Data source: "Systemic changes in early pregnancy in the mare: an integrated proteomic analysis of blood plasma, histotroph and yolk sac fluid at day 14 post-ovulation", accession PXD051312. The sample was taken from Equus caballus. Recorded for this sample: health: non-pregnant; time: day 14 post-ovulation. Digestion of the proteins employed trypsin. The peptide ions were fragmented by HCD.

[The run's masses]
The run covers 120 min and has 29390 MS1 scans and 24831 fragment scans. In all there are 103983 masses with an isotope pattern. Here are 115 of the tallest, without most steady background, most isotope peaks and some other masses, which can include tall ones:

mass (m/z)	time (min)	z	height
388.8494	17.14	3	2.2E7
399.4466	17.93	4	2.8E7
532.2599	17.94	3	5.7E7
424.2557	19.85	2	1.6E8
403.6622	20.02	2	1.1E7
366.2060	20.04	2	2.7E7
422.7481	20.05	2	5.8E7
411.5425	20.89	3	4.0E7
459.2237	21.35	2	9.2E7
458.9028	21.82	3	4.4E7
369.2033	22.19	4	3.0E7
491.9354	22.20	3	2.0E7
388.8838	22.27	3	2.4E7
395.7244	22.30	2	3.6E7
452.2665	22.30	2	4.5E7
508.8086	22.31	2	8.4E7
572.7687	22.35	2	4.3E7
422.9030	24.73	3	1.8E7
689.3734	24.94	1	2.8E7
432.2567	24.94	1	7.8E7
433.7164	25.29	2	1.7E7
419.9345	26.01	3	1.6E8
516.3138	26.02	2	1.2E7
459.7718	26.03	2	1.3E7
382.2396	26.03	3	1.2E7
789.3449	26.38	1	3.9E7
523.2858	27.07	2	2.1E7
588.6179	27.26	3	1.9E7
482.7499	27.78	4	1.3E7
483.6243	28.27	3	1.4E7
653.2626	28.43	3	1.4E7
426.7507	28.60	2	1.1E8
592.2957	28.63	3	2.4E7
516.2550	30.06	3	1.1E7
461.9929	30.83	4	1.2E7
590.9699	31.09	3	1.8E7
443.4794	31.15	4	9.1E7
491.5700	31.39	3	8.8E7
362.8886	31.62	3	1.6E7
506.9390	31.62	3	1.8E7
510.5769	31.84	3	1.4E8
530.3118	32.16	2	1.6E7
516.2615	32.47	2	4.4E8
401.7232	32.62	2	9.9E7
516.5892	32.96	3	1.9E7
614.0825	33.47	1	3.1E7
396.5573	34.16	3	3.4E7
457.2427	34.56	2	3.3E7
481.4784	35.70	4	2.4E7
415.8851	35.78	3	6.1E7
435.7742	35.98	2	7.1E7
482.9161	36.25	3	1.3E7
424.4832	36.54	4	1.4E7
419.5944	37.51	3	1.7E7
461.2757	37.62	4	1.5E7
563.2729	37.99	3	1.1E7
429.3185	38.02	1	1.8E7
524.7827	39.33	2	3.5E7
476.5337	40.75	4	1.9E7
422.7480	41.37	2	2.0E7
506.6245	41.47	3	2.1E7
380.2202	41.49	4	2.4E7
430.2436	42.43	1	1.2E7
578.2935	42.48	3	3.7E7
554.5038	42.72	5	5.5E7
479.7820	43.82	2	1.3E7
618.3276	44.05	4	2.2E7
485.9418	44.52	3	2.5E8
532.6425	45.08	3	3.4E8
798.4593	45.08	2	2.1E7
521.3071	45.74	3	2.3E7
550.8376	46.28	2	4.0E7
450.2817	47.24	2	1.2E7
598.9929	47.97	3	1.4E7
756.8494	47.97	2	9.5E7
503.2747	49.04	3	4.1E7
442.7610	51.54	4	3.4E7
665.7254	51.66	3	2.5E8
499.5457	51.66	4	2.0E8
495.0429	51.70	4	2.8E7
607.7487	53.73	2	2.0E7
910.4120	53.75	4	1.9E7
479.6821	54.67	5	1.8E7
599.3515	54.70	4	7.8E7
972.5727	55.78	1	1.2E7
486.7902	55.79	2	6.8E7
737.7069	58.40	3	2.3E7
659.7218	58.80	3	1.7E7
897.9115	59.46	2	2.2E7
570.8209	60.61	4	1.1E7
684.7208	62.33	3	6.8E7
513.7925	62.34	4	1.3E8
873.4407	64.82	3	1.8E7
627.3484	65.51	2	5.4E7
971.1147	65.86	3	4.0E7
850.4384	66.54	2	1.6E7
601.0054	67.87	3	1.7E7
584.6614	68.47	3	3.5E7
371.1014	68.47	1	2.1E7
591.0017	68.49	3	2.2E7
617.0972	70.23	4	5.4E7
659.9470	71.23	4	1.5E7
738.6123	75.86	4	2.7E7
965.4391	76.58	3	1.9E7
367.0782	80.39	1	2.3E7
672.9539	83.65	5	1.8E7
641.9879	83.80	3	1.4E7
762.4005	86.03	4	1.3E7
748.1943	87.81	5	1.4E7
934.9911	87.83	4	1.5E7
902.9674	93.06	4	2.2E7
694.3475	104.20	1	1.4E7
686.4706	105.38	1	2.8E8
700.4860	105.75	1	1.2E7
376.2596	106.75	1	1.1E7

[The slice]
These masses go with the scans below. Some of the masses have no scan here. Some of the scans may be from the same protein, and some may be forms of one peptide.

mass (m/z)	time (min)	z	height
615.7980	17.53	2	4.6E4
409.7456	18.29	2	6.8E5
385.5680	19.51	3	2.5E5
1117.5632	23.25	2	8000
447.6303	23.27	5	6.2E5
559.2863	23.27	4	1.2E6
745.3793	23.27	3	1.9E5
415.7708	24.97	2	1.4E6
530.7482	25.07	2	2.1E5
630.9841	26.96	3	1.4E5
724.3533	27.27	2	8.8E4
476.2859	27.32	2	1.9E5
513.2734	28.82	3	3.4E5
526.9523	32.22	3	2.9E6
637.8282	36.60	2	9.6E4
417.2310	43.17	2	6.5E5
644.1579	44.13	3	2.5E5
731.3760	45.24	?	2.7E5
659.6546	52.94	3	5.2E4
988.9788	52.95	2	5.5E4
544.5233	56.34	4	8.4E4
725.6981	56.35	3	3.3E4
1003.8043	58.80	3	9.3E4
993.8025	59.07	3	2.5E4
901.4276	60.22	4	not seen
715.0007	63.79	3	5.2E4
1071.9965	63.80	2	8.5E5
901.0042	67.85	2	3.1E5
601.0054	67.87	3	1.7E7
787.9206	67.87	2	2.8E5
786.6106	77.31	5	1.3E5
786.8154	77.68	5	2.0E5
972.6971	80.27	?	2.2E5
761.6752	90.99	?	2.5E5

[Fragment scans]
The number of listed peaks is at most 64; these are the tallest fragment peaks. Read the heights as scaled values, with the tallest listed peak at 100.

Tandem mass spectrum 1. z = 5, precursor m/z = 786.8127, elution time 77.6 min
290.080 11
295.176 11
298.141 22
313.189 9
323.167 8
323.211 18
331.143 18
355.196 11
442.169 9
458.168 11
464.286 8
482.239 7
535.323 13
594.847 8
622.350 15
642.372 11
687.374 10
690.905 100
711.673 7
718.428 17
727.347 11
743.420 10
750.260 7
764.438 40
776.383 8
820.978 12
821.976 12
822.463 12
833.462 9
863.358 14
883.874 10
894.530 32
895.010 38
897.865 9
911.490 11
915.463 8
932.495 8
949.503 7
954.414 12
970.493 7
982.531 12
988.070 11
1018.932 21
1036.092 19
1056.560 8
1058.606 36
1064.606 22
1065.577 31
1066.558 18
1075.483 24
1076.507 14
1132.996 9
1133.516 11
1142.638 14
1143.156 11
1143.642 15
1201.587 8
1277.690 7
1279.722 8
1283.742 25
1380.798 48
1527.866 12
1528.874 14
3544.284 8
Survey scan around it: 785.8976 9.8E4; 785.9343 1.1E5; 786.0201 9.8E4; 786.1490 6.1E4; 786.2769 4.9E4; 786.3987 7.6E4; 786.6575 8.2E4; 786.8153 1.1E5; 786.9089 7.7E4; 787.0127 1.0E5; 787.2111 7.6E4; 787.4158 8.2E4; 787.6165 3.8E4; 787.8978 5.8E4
Proposed peptides:
1. IVIKEC[Carbamidomethyl]N[Deamidated]GC[Carbamidomethyl]PAEC[Carbamidomethyl]LGVGPSVFIFPPKPKDVLMISR isolated at M+1 | fairly confident
From: Immunoglobulin heavy constant mu (IGHM, A0A5F5PLA4)
Interpreted peaks: y(12)++ 690.905; y(12) 1380.798; y(13)++ 764.438; y(9) 1058.606; y(15)++ 894.530; y(11) 1283.742; b(9) 1075.483; int PAE 298.141; y(19)++ 1064.606; y(18)++ 1036.092; int C[Carbamidomethyl]LG 331.143; y(6) 718.428; y(13) iso1 1528.874; y(21)++ 1142.638; y(14)++ 820.978; y(13) 1527.866; y(11)++ 642.372; int C[Carbamidomethyl]PAE 458.168; int EC[Carbamidomethyl] 290.080; b(6) 743.420; y(7) 833.462; b(22)++ 1201.587; b(8) 915.463

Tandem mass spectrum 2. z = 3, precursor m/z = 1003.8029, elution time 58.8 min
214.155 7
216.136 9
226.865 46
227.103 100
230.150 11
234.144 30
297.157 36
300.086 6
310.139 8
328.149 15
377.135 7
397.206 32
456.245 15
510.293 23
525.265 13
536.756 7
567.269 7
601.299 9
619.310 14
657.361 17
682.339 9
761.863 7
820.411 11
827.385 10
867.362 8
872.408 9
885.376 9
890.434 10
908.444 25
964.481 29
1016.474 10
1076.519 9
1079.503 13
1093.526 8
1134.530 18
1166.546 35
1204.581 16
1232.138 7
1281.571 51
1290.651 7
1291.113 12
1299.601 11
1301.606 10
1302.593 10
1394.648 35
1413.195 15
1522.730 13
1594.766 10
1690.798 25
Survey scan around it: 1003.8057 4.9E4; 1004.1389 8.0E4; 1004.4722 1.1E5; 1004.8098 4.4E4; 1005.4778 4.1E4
Proposed peptides:
1. GQPEPETKYSTTPAQLDSDGSYFLYSK | confident
From: a variant or close relative of Immunoglobulin heavy constant mu (IGHM, A0A5F5PLA4)
Interpreted peaks: int PE 227.103; y(11) 1281.571; int PAQ 297.157; y(10) 1166.546; y(12) 1394.648; y(3) 397.206; y(2) 234.144; y(8) 964.481; y(15) 1690.798; y(4) 510.293; y(5) 657.361; int PET 328.149; int PETK 456.245; int PETKY 619.310; int PAQLD 525.265; y(9) 1079.503; y(13) 1522.730; y(23)-NH3++ 1291.113; y(23)++ 1299.601; y(6) 820.411; int TK 230.150; y(7)-NH3 890.434; b(12)-H2O 1301.606; b(12)-NH3 1302.593; y(2)-H2O 216.136; int PEPETK 682.339; int PET-H2O 310.139; y(13)++ 761.863

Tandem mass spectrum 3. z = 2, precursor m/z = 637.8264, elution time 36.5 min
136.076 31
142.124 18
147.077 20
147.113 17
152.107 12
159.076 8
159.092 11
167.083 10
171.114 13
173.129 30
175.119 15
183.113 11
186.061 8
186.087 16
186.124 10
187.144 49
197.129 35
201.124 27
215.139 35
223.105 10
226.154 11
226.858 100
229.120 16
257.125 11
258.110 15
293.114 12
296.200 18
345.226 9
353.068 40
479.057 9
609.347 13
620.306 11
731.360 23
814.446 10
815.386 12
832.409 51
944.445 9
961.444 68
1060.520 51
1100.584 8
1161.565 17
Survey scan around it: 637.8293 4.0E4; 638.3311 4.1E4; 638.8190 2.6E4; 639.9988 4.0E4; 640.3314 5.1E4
Proposed peptides:
1. LTVETNRWQQ | confident
From: Immunoglobulin heavy constant mu (IGHM, A0A5F5PLA4)
Interpreted peaks: y(7) 961.444; y(6) 832.409; y(8) 1060.520; a(2) 187.144; b(2)-H2O 197.129; b(2) 215.139; int TV-CO 173.129; int TV 201.124; y(5) 731.360; y(1) 147.077; b(3)-H2O 296.200; y(9) 1161.565; int VE 229.120; y(2)-NH3 258.110; y(6)-NH3 815.386; imm. W 159.092; int TV-H2O 183.113; y(2)-H2O 257.125; b(7) 814.446

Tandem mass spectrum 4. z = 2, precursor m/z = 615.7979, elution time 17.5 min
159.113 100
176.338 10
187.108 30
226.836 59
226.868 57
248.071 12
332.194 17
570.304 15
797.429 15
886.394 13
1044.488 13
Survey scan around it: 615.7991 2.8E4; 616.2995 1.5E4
Proposed peptides:
1. SVSC[Carbamidomethyl]QVTHQGK | fairly confident
From: Immmunoglobulin lambda light chain variable region (IGL, A0A0A1E3X3)
Interpreted peaks: a(2) 159.113; b(2) 187.108; y(3) 332.194; y(5) 570.304; y(7) 797.429; y(9) 1044.488; int SC[Carbamidomethyl] 248.071

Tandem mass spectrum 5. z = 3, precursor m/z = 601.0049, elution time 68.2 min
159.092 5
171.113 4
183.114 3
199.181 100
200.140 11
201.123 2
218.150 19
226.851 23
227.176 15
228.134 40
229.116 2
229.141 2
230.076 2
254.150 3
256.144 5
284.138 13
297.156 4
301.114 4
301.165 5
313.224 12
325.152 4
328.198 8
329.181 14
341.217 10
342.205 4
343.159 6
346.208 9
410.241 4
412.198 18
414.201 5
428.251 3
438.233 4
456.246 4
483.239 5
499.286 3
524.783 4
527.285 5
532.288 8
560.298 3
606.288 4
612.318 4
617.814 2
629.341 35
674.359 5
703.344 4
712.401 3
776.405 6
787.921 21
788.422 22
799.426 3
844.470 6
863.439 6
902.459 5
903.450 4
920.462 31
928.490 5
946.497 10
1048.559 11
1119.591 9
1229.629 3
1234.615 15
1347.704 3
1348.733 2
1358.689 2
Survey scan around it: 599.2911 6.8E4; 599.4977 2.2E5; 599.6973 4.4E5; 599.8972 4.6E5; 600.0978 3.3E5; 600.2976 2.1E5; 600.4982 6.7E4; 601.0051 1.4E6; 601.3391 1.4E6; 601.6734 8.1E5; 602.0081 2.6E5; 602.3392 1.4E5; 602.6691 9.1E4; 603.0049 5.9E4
Proposed peptides:
1. IIGGLLDAKGSFPWQAK | confident
From: Haptoglobin (LOC100067869, F6XWM5)
Interpreted peaks: a(2) 199.181; int IGG 228.134; y(5) 629.341; y(8) 920.462; y(15)++ iso1 788.422; y(15)++ 787.921; y(2) 218.150; int PWQ 412.198; y(11) 1234.615; b(2) 227.176; y(3)-NH3 329.181; int PW 284.138; a(4) 313.224; y(9) 1048.559; y(2)-H2O 200.140; b(4) 341.217; y(3) 346.208; y(10) 1119.591; y(3)-H2O 328.198; y(4) 532.288; y(6) 776.405; y(16)++ 844.470; y(7) 863.439; imm. W 159.092; y(12)++ 674.359; y(8)-H2O 902.459; int PWQA 483.239; int PW-CO 256.144; int IG 171.113; int LLD 342.205; y(9)++ 524.783; y(5)-NH3 612.318; y(10)++ 560.298; y(12) 1347.704; int LDAK 428.251; int LD 229.116; y(11)++ 617.814; y(2)-NH3 201.123

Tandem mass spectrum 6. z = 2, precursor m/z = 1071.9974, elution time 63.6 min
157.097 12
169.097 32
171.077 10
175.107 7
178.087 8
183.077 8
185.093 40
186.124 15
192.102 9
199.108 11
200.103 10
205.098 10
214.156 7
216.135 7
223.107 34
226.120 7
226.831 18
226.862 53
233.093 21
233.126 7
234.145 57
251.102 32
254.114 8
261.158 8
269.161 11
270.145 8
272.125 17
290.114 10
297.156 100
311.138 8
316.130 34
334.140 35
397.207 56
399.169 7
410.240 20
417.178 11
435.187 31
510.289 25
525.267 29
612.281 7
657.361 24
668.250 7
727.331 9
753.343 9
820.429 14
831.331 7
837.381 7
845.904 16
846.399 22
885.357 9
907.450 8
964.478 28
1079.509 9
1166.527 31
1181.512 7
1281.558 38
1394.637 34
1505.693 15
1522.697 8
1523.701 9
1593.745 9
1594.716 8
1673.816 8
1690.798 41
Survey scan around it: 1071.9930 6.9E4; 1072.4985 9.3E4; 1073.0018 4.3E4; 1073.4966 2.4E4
Relative to scan 2, this peptide measures about 866.41 Da lighter. Shared peaks include scan 2's y(6), y(8), y(9), y(10), y(11), y(12), y(13) and y(15).
Proposed peptides:
1. YSTTPAQLDSDGSYFLYSK | confident
From: Immunoglobulin heavy constant mu (IGHM, A0A5F5PLA4)
Interpreted peaks: int PAQ 297.156; y(2) 234.145; y(3) 397.207; y(15) 1690.798; y(11) 1281.558; b(3)-H2O 334.140; a(2) 223.107; y(12) 1394.637; b(2) 251.102; int PA 169.097; b(4)-H2O 435.187; y(10) 1166.527; int PAQLD 525.267; y(8) 964.478; y(4) 510.289; y(5) 657.361; y(15)++ iso1 846.399; b(2)-H2O 233.093; int PAQL 410.240; y(15)++ 845.904; y(13)-NH3 1505.693; y(6) 820.429; int TP 199.108; int AQ 200.103; y(13)-NH3++ 753.343; y(13) iso1 1523.701; y(9) 1079.509; y(14) 1593.745; y(7) 907.450; int FL 261.158; y(13) 1522.697; int YF 311.138; int TPA 270.145; y(15)-NH3++ 837.381; y(2)-H2O 216.135

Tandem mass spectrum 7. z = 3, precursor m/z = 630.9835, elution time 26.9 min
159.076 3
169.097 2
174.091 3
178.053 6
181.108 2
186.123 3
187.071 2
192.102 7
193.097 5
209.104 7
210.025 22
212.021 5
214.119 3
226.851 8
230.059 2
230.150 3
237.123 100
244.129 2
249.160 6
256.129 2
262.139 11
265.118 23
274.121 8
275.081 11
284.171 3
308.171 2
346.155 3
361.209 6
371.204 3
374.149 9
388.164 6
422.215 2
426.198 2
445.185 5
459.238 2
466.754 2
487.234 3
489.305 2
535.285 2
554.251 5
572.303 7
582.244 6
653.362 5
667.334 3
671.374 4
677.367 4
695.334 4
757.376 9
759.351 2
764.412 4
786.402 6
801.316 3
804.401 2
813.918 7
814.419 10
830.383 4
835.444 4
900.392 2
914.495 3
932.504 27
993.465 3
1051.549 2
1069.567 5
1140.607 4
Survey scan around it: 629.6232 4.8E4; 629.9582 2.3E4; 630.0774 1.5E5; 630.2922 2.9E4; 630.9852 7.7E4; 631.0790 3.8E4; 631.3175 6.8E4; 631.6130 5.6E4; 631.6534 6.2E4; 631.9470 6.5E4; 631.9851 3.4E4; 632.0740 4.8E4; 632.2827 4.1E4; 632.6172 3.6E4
Proposed peptides:
1. TYIC[Carbamidomethyl]NVAHPASSTKVDK | confident
From: Immunoglobulin heavy constant mu (IGHM, A0A5F5PLA4)
Interpreted peaks: a(2) 237.123; y(9) 932.504; b(2) 265.118; y(2) 262.139; int C[Carbamidomethyl]N 275.081; y(15)++ iso1 814.419; y(14)++ 757.376; int C[Carbamidomethyl]NV 374.149; int IC[Carbamidomethyl] 274.121; y(15)++ 813.918; int PASSTK 572.303; int AH 209.104; int IC[Carbamidomethyl]N 388.164; y(3) 361.209; int C[Carbamidomethyl]NVA 445.185; y(10) 1069.567; y(13)++ 677.367; y(11) 1140.607; y(7) 764.412; y(8) 835.444; int NV 214.119; int NV-CO 186.123; int TK 230.150; int AS 159.076; y(9)-H2O 914.495; int IC[Carbamidomethyl]NV 487.234; int PA 169.097; y(3)++ 181.108; int NVAH 422.215; y(10)-H2O 1051.549; int PAS 256.129; y(4) 489.305; int VAH 308.171; y(9)++ 466.754; y(2)-H2O 244.129; y(10)++ 535.285

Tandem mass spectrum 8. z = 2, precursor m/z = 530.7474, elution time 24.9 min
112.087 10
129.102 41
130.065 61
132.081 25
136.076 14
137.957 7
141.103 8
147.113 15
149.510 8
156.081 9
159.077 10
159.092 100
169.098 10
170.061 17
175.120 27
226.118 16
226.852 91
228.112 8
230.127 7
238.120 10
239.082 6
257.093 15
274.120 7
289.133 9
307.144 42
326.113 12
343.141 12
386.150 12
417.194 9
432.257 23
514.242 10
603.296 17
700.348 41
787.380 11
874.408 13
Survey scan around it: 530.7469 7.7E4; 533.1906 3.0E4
Proposed peptides:
1. WSSPAPQC[Carbamidomethyl]K | confident
From: Complement component 4 binding protein alpha (C4BPA, A0A3Q2HVB6)
Interpreted peaks: imm. W 159.092; y(2) 307.144; y(1)-H2O 129.102; y(6) 700.348; y(5) 603.296; y(1) 147.113; y(8) 874.408; int PQC[Carbamidomethyl] 386.150; b(3)-H2O 343.141; y(7) 787.380; y(4)-H2O 514.242; y(2)-H2O 289.133; y(3)-H2O 417.194; b(2) 274.120

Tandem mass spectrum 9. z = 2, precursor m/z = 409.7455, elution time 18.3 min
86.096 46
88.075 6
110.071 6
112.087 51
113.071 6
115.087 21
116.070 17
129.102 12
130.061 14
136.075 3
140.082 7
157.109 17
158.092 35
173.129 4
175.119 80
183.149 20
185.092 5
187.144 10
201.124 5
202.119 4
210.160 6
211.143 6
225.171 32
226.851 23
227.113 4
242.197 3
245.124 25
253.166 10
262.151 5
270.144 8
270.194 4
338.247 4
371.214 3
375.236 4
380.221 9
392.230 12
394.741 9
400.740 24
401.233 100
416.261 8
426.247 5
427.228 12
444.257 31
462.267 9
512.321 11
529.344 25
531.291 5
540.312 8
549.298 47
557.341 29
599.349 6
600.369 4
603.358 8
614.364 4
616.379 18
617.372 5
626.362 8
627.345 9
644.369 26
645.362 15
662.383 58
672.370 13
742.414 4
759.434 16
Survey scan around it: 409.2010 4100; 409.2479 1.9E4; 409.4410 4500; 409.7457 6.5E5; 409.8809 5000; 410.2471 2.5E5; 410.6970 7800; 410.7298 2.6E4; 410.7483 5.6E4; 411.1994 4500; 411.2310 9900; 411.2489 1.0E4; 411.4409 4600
Proposed peptides:
1. RLSSLSR | confident
From: Coagulation factor XII (F12, F7DGR1)
Interpreted peaks: precursor-NH3++ 401.233; y(1) 175.119; y(6) 662.383; imm. R-NH3 112.087; y(5) 549.298; imm. L/I 86.096; y(1)-NH3 158.092; b(4) 444.257; b(5) 557.341; b(6) 644.369; y(2)-NH3 245.124; a(5) 529.344; precursor-H2O++ 400.740; a(6) 616.379; y(1)-H2O 157.109; y(6)-NH3 645.362; b(4)-NH3 427.228; b(2)-NH3 253.166; b(6)-NH3 627.345; y(4) 462.267; b(6)-H2O 626.362; a(4) 416.261; b(5)-NH3 540.312; y(2) 262.151; b(4)-H2O 426.247; int LS 201.124; y(5)-H2O 531.291; int LS-CO 173.129; y(3) 375.236; b(2) 270.194; a(2) 242.197

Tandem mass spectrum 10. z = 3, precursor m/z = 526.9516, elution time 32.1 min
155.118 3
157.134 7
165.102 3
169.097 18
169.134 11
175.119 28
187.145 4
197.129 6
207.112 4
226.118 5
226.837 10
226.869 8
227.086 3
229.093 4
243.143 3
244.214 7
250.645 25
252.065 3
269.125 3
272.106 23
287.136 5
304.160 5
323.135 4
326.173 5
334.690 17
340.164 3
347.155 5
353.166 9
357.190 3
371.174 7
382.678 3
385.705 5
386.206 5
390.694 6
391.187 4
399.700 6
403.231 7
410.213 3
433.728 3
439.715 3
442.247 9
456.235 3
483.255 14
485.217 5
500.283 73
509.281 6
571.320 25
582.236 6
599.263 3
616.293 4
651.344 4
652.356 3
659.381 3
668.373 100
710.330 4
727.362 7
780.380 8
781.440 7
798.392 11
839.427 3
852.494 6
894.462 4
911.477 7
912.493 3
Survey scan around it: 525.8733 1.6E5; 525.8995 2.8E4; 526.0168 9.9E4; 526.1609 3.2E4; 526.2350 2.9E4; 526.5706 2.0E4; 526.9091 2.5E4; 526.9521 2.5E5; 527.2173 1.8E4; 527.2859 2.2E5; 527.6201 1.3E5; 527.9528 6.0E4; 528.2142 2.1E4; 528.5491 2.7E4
Proposed peptides:
1. C[Pyro-carbamidomethyl]KVNNKALPAPVER | leaning
From: Immunoglobulin heavy constant mu (IGHM, A0A5F5PLA4), if the peptide is right
Interpreted peaks: y(6) 668.373; y(4) 500.283; y(1) 175.119; y(5) 571.320; y(4)++ 250.645; b(2) 272.106; int PA 169.097; y(6)++ 334.690; y(4)-NH3 483.255; int PV-CO 169.134; b(7) 798.392; b(3)-H2O 353.166; b(7)-H2O 780.380; b(6) 727.362; b(3) 371.174; y(3) 403.231; b(8) 911.477; b(7)++ 399.700; y(8) 852.494; b(5)-NH3 582.236; b(7)-H2O++ 390.694; int PV 197.129; y(2)-NH3 287.136; b(4) 485.217; y(2) 304.160; y(3)-NH3 386.206; y(6)-NH3++ 326.173; b(7)-NH3++ 391.187; int NN 229.093; y(6)-NH3 651.344; b(6)-NH3 710.330; b(5) 599.263; int NK 243.143; int NNK 357.190

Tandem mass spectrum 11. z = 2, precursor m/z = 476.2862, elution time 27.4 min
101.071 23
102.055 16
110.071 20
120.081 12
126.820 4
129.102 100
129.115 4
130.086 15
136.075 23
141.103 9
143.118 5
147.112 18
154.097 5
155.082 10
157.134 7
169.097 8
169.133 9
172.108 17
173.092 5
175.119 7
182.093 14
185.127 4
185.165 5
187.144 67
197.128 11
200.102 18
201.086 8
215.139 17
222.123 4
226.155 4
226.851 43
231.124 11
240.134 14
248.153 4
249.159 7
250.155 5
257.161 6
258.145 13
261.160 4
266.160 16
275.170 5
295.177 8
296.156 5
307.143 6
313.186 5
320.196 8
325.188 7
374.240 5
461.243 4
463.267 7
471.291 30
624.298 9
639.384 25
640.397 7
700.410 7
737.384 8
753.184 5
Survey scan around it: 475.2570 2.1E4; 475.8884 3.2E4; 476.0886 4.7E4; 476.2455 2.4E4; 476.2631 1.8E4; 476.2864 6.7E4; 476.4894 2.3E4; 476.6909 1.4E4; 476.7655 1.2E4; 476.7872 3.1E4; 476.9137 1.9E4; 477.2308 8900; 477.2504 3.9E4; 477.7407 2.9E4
Proposed peptides:
1. QALPAPVQK | confident
From: a variant or close relative of Immunoglobulin heavy constant mu (IGHM, A0A5F5PLA4)
Interpreted peaks: y(1)-H2O 129.102; y(4) 471.291; y(6) 639.384; a(1) 101.071; y(1) 147.112; b(2) 200.102; a(2) 172.108; y(1)-NH3 130.086; b(2)-H2O 182.093; y(2)-NH3 258.145; b(3)-H2O 295.177; y(6)++ 320.196; b(5)-H2O 463.267; int PVQ 325.188; y(2)-H2O 257.161; b(3) 313.186; y(3) 374.240; y(2) 275.170; b(3)-NH3 296.156

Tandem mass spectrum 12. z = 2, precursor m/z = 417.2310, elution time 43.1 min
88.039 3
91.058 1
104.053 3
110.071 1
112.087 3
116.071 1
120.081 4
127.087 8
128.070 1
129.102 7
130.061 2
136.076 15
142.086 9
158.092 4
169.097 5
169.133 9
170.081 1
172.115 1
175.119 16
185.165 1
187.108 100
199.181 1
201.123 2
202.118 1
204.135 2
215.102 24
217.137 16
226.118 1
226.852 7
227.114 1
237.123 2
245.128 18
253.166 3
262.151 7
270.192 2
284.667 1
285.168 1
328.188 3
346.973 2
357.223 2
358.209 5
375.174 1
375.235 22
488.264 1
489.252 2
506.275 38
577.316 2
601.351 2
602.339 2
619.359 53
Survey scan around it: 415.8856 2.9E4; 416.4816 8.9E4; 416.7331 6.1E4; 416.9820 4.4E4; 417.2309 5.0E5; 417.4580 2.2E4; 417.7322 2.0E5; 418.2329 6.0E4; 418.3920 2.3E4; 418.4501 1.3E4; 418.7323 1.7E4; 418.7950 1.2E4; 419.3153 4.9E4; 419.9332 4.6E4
Proposed peptides:
1. DVLMISR | fairly confident
From: Immunoglobulin heavy constant mu (IGHM, A0A5F5PLA4)
Interpreted peaks: a(2) 187.108; y(5) 619.359; y(4) 506.275; b(2) 215.102; y(3) 375.235; y(1) 175.119; y(2) 262.151; y(3)-NH3 358.209; y(1)-NH3 158.092; b(3) 328.188; a(1) 88.039; imm. M 104.053; imm. R-NH3 112.087; y(4)-NH3 489.252; y(5)-NH3 602.339; y(3)-H2O 357.223; int IS 201.123; y(5)-H2O 601.351; y(4)-H2O 488.264

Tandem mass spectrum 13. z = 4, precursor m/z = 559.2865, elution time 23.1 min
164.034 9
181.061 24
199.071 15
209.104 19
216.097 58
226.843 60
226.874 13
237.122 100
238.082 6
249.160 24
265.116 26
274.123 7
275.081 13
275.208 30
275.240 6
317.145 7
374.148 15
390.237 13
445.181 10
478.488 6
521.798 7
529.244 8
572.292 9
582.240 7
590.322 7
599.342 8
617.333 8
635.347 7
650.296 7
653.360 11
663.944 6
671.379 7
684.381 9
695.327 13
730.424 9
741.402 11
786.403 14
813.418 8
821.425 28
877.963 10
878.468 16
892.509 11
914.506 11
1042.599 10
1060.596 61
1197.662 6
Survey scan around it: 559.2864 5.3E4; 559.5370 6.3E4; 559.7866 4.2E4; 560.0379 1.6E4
Proposed peptides:
1. SQTYIC[Carbamidomethyl]NVAHPASSTKVDKK | confident
From: Immunoglobulin heavy constant mu (IGHM, A0A5F5PLA4)
Interpreted peaks: y(10) 1060.596; b(2) 216.097; y(2) 275.208; y(15)++ 821.425; y(16)++ iso1 878.468; int C[Carbamidomethyl]NV 374.148; b(2)-NH3 199.071; y(3) 390.237; y(14)++ 741.402; y(8) 892.509; y(10)-H2O 1042.599; y(16)++ 877.963; y(13)++ 684.381; y(11)++ 599.342; y(11)-H2O++ 590.322; b(3) 317.145; y(10)-H2O++ 521.798; y(11) 1197.662

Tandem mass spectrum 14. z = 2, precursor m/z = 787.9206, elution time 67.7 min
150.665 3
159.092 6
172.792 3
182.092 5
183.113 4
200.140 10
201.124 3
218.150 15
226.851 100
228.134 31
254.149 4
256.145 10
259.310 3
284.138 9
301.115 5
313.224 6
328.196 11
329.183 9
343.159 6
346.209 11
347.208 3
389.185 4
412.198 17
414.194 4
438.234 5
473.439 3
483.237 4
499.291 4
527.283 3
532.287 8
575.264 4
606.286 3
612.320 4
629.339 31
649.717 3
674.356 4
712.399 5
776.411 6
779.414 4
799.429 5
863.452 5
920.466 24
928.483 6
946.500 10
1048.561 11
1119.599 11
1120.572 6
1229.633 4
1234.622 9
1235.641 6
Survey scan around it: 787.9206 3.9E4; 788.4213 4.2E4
Compared with scan 5, this peptide measures about 226.17 Da lighter. The two peak together, so the shorter may have broken off the longer in the ion source. Shared peaks include scan 5's y(5), y(6), y(7), y(8), y(9), y(10), y(11) and y(12)++.
Proposed peptides:
1. GGLLDAKGSFPWQAK | confident
From: Haptoglobin (LOC100067869, F6XWM5)
Interpreted peaks: y(5) 629.339; b(3) 228.134; y(8) 920.466; int PWQ 412.198; y(2) 218.150; y(3) 346.209; y(9) 1048.561; b(7)++ 328.196; y(10) 1119.599; a(3) 200.140; b(10) 946.500; int PW-CO 256.145; y(11) 1234.622; y(3)-NH3 329.183; int PW 284.138; y(4) 532.287; y(6) 776.411; b(10)-H2O 928.483; imm. W 159.092; b(8) 712.399; b(9) 799.429; b(5)-H2O 438.234; y(7) 863.452; int PWQA 483.237; y(5)-NH3 612.320; precursor-NH3++ 779.414; b(12) 1229.633; a(6) 499.291; int GSFP 389.185; y(12)++ 674.356; y(2)-NH3 201.124; b(6) 527.283

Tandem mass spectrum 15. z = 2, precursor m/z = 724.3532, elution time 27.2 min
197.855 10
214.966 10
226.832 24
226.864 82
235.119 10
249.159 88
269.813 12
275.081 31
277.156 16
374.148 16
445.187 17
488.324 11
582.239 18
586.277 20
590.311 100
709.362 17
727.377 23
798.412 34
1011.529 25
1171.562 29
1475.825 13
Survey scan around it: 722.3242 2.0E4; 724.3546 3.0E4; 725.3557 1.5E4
Proposed peptides:
1. YIC[Carbamidomethyl]NVAHPASSTK | fairly confident
From: Immunoglobulin heavy constant mu (IGHM, A0A5F5PLA4)
Interpreted peaks: y(6) 590.311; a(2) 249.159; y(8) 798.412; int C[Carbamidomethyl]N 275.081; y(11) 1171.562; y(10) 1011.529; y(7) 727.377; y(11)++ 586.277; int C[Carbamidomethyl]NVA 445.187; y(7)-H2O 709.362; b(2) 277.156; int HP 235.119

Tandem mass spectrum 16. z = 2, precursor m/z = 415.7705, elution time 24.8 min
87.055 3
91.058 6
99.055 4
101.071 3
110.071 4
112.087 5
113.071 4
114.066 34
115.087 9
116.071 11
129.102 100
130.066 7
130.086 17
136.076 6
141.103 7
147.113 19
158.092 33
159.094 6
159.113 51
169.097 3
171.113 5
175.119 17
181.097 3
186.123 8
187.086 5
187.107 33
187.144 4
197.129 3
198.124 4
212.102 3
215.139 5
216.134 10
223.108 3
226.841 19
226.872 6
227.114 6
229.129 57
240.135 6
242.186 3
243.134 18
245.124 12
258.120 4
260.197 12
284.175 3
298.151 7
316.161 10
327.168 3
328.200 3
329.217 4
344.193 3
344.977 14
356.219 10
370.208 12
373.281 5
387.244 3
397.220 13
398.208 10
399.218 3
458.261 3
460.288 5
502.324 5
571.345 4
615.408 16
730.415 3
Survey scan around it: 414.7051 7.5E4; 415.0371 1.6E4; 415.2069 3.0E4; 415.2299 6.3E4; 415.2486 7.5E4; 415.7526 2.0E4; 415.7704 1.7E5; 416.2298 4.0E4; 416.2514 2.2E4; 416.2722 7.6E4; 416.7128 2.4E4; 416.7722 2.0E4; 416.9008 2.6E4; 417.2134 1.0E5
Proposed peptides:
1. SKIEILK | leaning
From: Fibrinogen alpha chain (FGA, A0A3Q2HTG2), if the peptide is right
Interpreted peaks: y(1)-H2O 129.102; y(1) 147.113; y(1)-NH3 130.086; y(5) 615.408; y(2) 260.197; b(2) 216.134; y(3) 373.281; y(4) 502.324; b(3) 329.217; b(5) 571.345; b(2)-H2O 198.124; b(4) 458.261; y(2)-H2O 242.186

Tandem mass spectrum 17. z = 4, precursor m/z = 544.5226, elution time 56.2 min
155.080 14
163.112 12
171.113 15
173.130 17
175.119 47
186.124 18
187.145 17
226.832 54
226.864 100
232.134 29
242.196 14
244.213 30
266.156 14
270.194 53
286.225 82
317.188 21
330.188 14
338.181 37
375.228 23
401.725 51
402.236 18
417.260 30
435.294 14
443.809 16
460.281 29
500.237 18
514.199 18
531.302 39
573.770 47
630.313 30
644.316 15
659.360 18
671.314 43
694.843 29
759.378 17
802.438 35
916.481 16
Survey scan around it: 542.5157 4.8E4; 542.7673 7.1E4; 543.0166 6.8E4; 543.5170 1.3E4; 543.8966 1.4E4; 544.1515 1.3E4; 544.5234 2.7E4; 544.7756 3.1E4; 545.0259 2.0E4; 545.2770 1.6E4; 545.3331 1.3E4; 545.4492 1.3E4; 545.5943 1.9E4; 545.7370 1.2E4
Proposed peptides:
1. RLFNQQELFGRN[Deamidated]GFEYR | confident
From: Transferrin (TF, F6PKE1)
Interpreted peaks: b(2) 270.194; y(1) 175.119; y(9)++ 573.770; y(5) 671.314; b(4) 531.302; y(2) 338.181; y(10)++ 630.313; b(3) 417.260; y(11)++ 694.843; b(5) 659.360; y(8)++ 500.237; b(7) 916.481; b(5)++ 330.188; a(2) 242.196; b(4)++ 266.156

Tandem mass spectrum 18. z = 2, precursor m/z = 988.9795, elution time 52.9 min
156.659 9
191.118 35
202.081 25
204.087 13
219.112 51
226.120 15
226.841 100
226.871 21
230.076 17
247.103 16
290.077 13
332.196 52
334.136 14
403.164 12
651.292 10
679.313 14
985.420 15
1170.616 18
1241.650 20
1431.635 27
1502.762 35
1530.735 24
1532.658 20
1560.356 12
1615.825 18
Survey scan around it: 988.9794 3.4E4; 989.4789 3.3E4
Proposed peptides:
1. AFLLTPRNQEAC[Carbamidomethyl]ELSNN | confident
From: Apolipoprotein M (APOM, F6UEG9)
Interpreted peaks: b(3) 332.196; b(2) 219.112; a(2) 191.118; y(12) 1431.635; int SN 202.081; b(13) 1530.735; b(11) 1241.650; y(13) 1532.658; b(10) 1170.616; y(2)-NH3 230.076; y(2) 247.103; y(3) 334.136; int C[Carbamidomethyl]EL 403.164

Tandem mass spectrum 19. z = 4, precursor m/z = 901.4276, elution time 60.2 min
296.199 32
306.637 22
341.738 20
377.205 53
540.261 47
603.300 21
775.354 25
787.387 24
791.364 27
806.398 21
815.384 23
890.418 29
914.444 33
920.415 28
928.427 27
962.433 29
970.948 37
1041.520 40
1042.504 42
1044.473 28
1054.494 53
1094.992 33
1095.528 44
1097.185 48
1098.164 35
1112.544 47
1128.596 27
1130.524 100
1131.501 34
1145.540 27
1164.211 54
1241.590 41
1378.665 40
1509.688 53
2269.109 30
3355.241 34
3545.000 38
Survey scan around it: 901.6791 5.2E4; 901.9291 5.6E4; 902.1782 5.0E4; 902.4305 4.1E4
Proposed peptides:
1. LTVETNRWQQGTTFTC[Carbamidomethyl]AVMHEALHNHYTEK | confident
From: Immunoglobulin heavy constant mu (IGHM, A0A5F5PLA4)
Interpreted peaks: y(3) 377.205; y(12) 1509.688; y(27)+++ 1097.185; y(4) 540.261; y(9) 1112.544; y(9)-NH3 1095.528; y(10) 1241.590; y(11) 1378.665; y(8) 1041.520; y(16)++ 970.948; y(18)++ 1094.992; b(3)-H2O 296.199; y(16)-NH3++ 962.433; y(15)++ 920.415; y(17)++ 1044.473; y(19)++ 1145.540; b(9) 1128.596; y(7) 928.427; y(6) 791.364

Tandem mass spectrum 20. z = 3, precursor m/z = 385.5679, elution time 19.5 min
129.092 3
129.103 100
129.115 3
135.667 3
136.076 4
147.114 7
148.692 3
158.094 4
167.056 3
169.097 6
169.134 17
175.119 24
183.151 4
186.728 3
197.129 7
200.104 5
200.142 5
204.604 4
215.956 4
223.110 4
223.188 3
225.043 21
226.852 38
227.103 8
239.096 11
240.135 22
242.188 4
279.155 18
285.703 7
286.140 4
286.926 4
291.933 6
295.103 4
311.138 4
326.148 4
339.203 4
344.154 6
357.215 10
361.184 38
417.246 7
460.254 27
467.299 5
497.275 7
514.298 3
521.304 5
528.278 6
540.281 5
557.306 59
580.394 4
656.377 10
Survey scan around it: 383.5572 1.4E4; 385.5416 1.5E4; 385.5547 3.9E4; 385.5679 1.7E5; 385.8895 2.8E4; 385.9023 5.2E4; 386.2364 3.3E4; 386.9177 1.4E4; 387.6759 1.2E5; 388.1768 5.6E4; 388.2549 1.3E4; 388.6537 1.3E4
Proposed peptides:
1. LKEKVPVGER | confident
From: Haptoglobin (LOC100067869, F6XWM5)
Interpreted peaks: y(5) 557.306; y(3) 361.184; y(4) 460.254; y(1) 175.119; y(5)++ 279.155; y(6) 656.377; int EKV 357.215; y(3)-NH3 344.154; y(9)++ 521.304; y(5)-NH3 540.281; y(1)-NH3 158.094; int EKV-H2O 339.203; b(2) 242.188; int VGE 286.140; imm. R 129.115

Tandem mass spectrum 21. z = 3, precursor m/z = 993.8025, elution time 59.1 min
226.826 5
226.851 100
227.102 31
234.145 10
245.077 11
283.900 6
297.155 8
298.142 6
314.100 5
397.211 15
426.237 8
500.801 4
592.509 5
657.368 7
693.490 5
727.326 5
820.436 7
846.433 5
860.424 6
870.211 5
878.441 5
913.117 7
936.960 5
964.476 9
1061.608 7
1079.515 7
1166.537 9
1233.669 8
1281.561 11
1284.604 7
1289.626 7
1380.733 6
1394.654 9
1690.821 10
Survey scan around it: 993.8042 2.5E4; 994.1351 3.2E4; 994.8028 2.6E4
Compared with scan 6, the neutral mass is about 836.41 Da heavier. Recurring here: scan 6's y(5), y(6), y(8), y(9), y(10), y(11), y(12) and y(15).
Proposed peptides:
1. GQPEPEAKYSTTPAQLDSDGSYFLYSK | fairly confident
From: Immunoglobulin heavy constant mu (IGHM, A0A5F5PLA4)
Interpreted peaks: y(3) 397.211; y(11) 1281.561; y(15) 1690.821; y(2) 234.145; y(8) 964.476; y(10) 1166.537; y(12) 1394.654; int PEAK 426.237; int PAQ 297.155; y(9) 1079.515; y(6) 820.436; b(12) 1289.626; y(5) 657.368; y(23)++ 1284.604; int PEA 298.142

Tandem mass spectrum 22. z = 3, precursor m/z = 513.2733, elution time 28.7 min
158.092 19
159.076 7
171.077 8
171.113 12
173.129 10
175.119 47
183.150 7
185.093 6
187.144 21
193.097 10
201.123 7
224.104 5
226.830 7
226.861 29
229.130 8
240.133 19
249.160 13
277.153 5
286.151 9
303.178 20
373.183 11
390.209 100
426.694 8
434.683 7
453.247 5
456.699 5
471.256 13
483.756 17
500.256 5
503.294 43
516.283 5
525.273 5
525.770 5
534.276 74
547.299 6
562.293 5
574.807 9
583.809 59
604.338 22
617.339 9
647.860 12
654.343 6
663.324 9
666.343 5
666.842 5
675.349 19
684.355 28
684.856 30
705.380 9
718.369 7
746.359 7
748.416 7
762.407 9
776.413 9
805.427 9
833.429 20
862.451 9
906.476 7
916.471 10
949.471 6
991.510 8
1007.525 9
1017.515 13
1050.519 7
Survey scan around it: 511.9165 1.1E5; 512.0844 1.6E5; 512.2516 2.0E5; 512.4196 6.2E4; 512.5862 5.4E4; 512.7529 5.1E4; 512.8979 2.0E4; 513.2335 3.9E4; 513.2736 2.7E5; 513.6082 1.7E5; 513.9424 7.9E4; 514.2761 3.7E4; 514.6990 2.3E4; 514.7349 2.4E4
Proposed peptides:
1. GLGYRGTAGTTISGAR | confident
From: Coagulation factor XII (F12, F7DGR1)
Interpreted peaks: y(4) 390.209; y(1) 175.119; y(5) 503.294; y(14)++ iso1 684.856; y(14)++ 684.355; y(6) 604.338; y(3) 303.178; b(9) 833.429; y(1)-NH3 158.092; y(14)-H2O++ 675.349; b(11)-H2O 1017.515; b(2) 171.113; b(4)-H2O 373.183; b(10)-H2O 916.471; int IS-CO 173.129; y(8) 762.407; b(12)++ 574.807; a(9) 805.427; y(3)-NH3 286.151; b(8) 776.413; y(11) 991.510; y(2)-NH3 229.130; int IS 201.123; int GT 159.076; b(5) 547.299

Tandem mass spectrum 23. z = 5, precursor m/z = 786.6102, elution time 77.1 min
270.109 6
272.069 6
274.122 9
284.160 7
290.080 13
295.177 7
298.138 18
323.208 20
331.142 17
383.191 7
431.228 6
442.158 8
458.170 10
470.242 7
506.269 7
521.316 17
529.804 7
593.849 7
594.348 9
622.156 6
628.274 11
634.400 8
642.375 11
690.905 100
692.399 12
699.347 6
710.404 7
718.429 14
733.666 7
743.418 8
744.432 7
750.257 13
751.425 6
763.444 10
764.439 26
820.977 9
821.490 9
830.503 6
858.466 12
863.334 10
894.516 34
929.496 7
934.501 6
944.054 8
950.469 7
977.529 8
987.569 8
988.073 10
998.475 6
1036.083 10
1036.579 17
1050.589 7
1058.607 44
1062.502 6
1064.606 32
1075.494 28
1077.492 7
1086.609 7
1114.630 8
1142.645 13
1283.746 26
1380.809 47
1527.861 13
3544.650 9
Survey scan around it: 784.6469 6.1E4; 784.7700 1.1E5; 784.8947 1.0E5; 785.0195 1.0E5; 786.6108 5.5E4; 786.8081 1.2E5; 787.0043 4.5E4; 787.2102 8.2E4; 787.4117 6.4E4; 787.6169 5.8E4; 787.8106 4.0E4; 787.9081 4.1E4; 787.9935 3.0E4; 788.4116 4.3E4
Proposed peptides:
1. IVIKEC[Carbamidomethyl]N[Deamidated]GC[Carbamidomethyl]PAEC[Carbamidomethyl]LGVGPSVFIFPPKPKDVLMISR | fairly confident
From: Immunoglobulin heavy constant mu (IGHM, A0A5F5PLA4)
Interpreted peaks: y(12)++ 690.905; y(12) 1380.809; y(9) 1058.607; y(15)++ 894.516; y(19)++ 1064.606; b(9) 1075.494; y(13)++ 764.439; y(11) 1283.746; int PPK 323.208; int PAE 298.138; int C[Carbamidomethyl]LG 331.142; y(18)++ iso1 1036.579; y(6) 718.429; y(21)++ 1142.645; y(13) 1527.861; int EC[Carbamidomethyl] 290.080; y(11)++ 642.375; int PAEC[Carbamidomethyl]LG 628.274; y(17)++ iso1 988.073; int C[Carbamidomethyl]PAE 458.170; y(18)++ 1036.083; y(14)++ 820.977; int C[Carbamidomethyl]L 274.122; y(10)++ iso1 594.348; b(6) 743.418; y(16)++ 944.054; y(17)++ 987.569; int PSV 284.160; y(9)++ 529.804; y(4) 506.269; y(10)++ 593.849; int PSVF 431.228; b(20)-H2O++ 1062.502; int EC[Carbamidomethyl]-H2O 272.069

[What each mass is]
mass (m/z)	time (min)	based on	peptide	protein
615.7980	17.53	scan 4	SVSC[Carbamidomethyl]QVTHQGK	IGL
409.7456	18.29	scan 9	RLSSLSR	F12
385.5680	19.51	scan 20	LKEKVPVGER	Haptoglobin (F6XWM5)
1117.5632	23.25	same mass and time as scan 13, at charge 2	SQTYIC[Carbamidomethyl]NVAHPASSTKVDKK	IGHM
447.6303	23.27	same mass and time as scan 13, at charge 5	SQTYIC[Carbamidomethyl]NVAHPASSTKVDKK	IGHM
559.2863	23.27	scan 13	SQTYIC[Carbamidomethyl]NVAHPASSTKVDKK	IGHM
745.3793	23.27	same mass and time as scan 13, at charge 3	SQTYIC[Carbamidomethyl]NVAHPASSTKVDKK	IGHM
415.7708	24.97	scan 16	SKIEILK (uncertain)	FGA, if the peptide is right
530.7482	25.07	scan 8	WSSPAPQC[Carbamidomethyl]K	C4BPA
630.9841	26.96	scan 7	TYIC[Carbamidomethyl]NVAHPASSTKVDK	IGHM
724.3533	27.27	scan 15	YIC[Carbamidomethyl]NVAHPASSTK	IGHM
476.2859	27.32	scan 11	QALPAPVQK	a variant or close relative of IGHM
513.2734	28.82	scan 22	GLGYRGTAGTTISGAR	F12
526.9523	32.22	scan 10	C[Pyro-carbamidomethyl]KVNNKALPAPVER (uncertain)	IGHM, if the peptide is right
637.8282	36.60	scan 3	LTVETNRWQQ	IGHM
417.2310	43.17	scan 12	DVLMISR	IGHM
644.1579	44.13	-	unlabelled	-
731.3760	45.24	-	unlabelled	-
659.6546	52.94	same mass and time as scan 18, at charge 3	AFLLTPRNQEAC[Carbamidomethyl]ELSNN	APOM
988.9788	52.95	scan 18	AFLLTPRNQEAC[Carbamidomethyl]ELSNN	APOM
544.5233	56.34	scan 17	RLFNQQELFGRN[Deamidated]GFEYR	Transferrin (F6PKE1)
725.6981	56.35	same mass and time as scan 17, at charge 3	RLFNQQELFGRN[Deamidated]GFEYR	Transferrin (F6PKE1)
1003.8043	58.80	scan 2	GQPEPETKYSTTPAQLDSDGSYFLYSK	a variant or close relative of IGHM
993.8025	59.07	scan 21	GQPEPEAKYSTTPAQLDSDGSYFLYSK	IGHM
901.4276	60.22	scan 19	LTVETNRWQQGTTFTC[Carbamidomethyl]AVMHEALHNHYTEK	IGHM
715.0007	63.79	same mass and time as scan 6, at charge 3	YSTTPAQLDSDGSYFLYSK	IGHM
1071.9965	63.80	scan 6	YSTTPAQLDSDGSYFLYSK	IGHM
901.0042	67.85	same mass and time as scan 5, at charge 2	IIGGLLDAKGSFPWQAK	Haptoglobin (F6XWM5)
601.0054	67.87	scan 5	IIGGLLDAKGSFPWQAK	Haptoglobin (F6XWM5)
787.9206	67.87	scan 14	GGLLDAKGSFPWQAK	Haptoglobin (F6XWM5)
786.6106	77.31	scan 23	IVIKEC[Carbamidomethyl]N[Deamidated]GC[Carbamidomethyl]PAEC[Carbamidomethyl]LGVGPSVFIFPPKPKDVLMISR	IGHM
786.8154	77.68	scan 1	IVIKEC[Carbamidomethyl]N[Deamidated]GC[Carbamidomethyl]PAEC[Carbamidomethyl]LGVGPSVFIFPPKPKDVLMISR isolated at M+1	IGHM
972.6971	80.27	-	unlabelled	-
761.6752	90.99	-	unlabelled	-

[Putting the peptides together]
- Scans 1, 2, 3, 6, 7, 11, 12, 13, 15, 19, 21 and 23: 11 peptides of Immunoglobulin heavy constant mu (IGHM, A0A5F5PLA4) or of its close relatives. Scan 10 may belong here too.
- Scans 5, 14 and 20: 3 peptides of Haptoglobin (LOC100067869, F6XWM5). These scans cover residues 122-138 and 212-221 of its 366 residues.
- Scans 9 and 22: 2 peptides of Coagulation factor XII (F12, F7DGR1). These scans cover residues 222-237 and 364-370 of its 615 residues.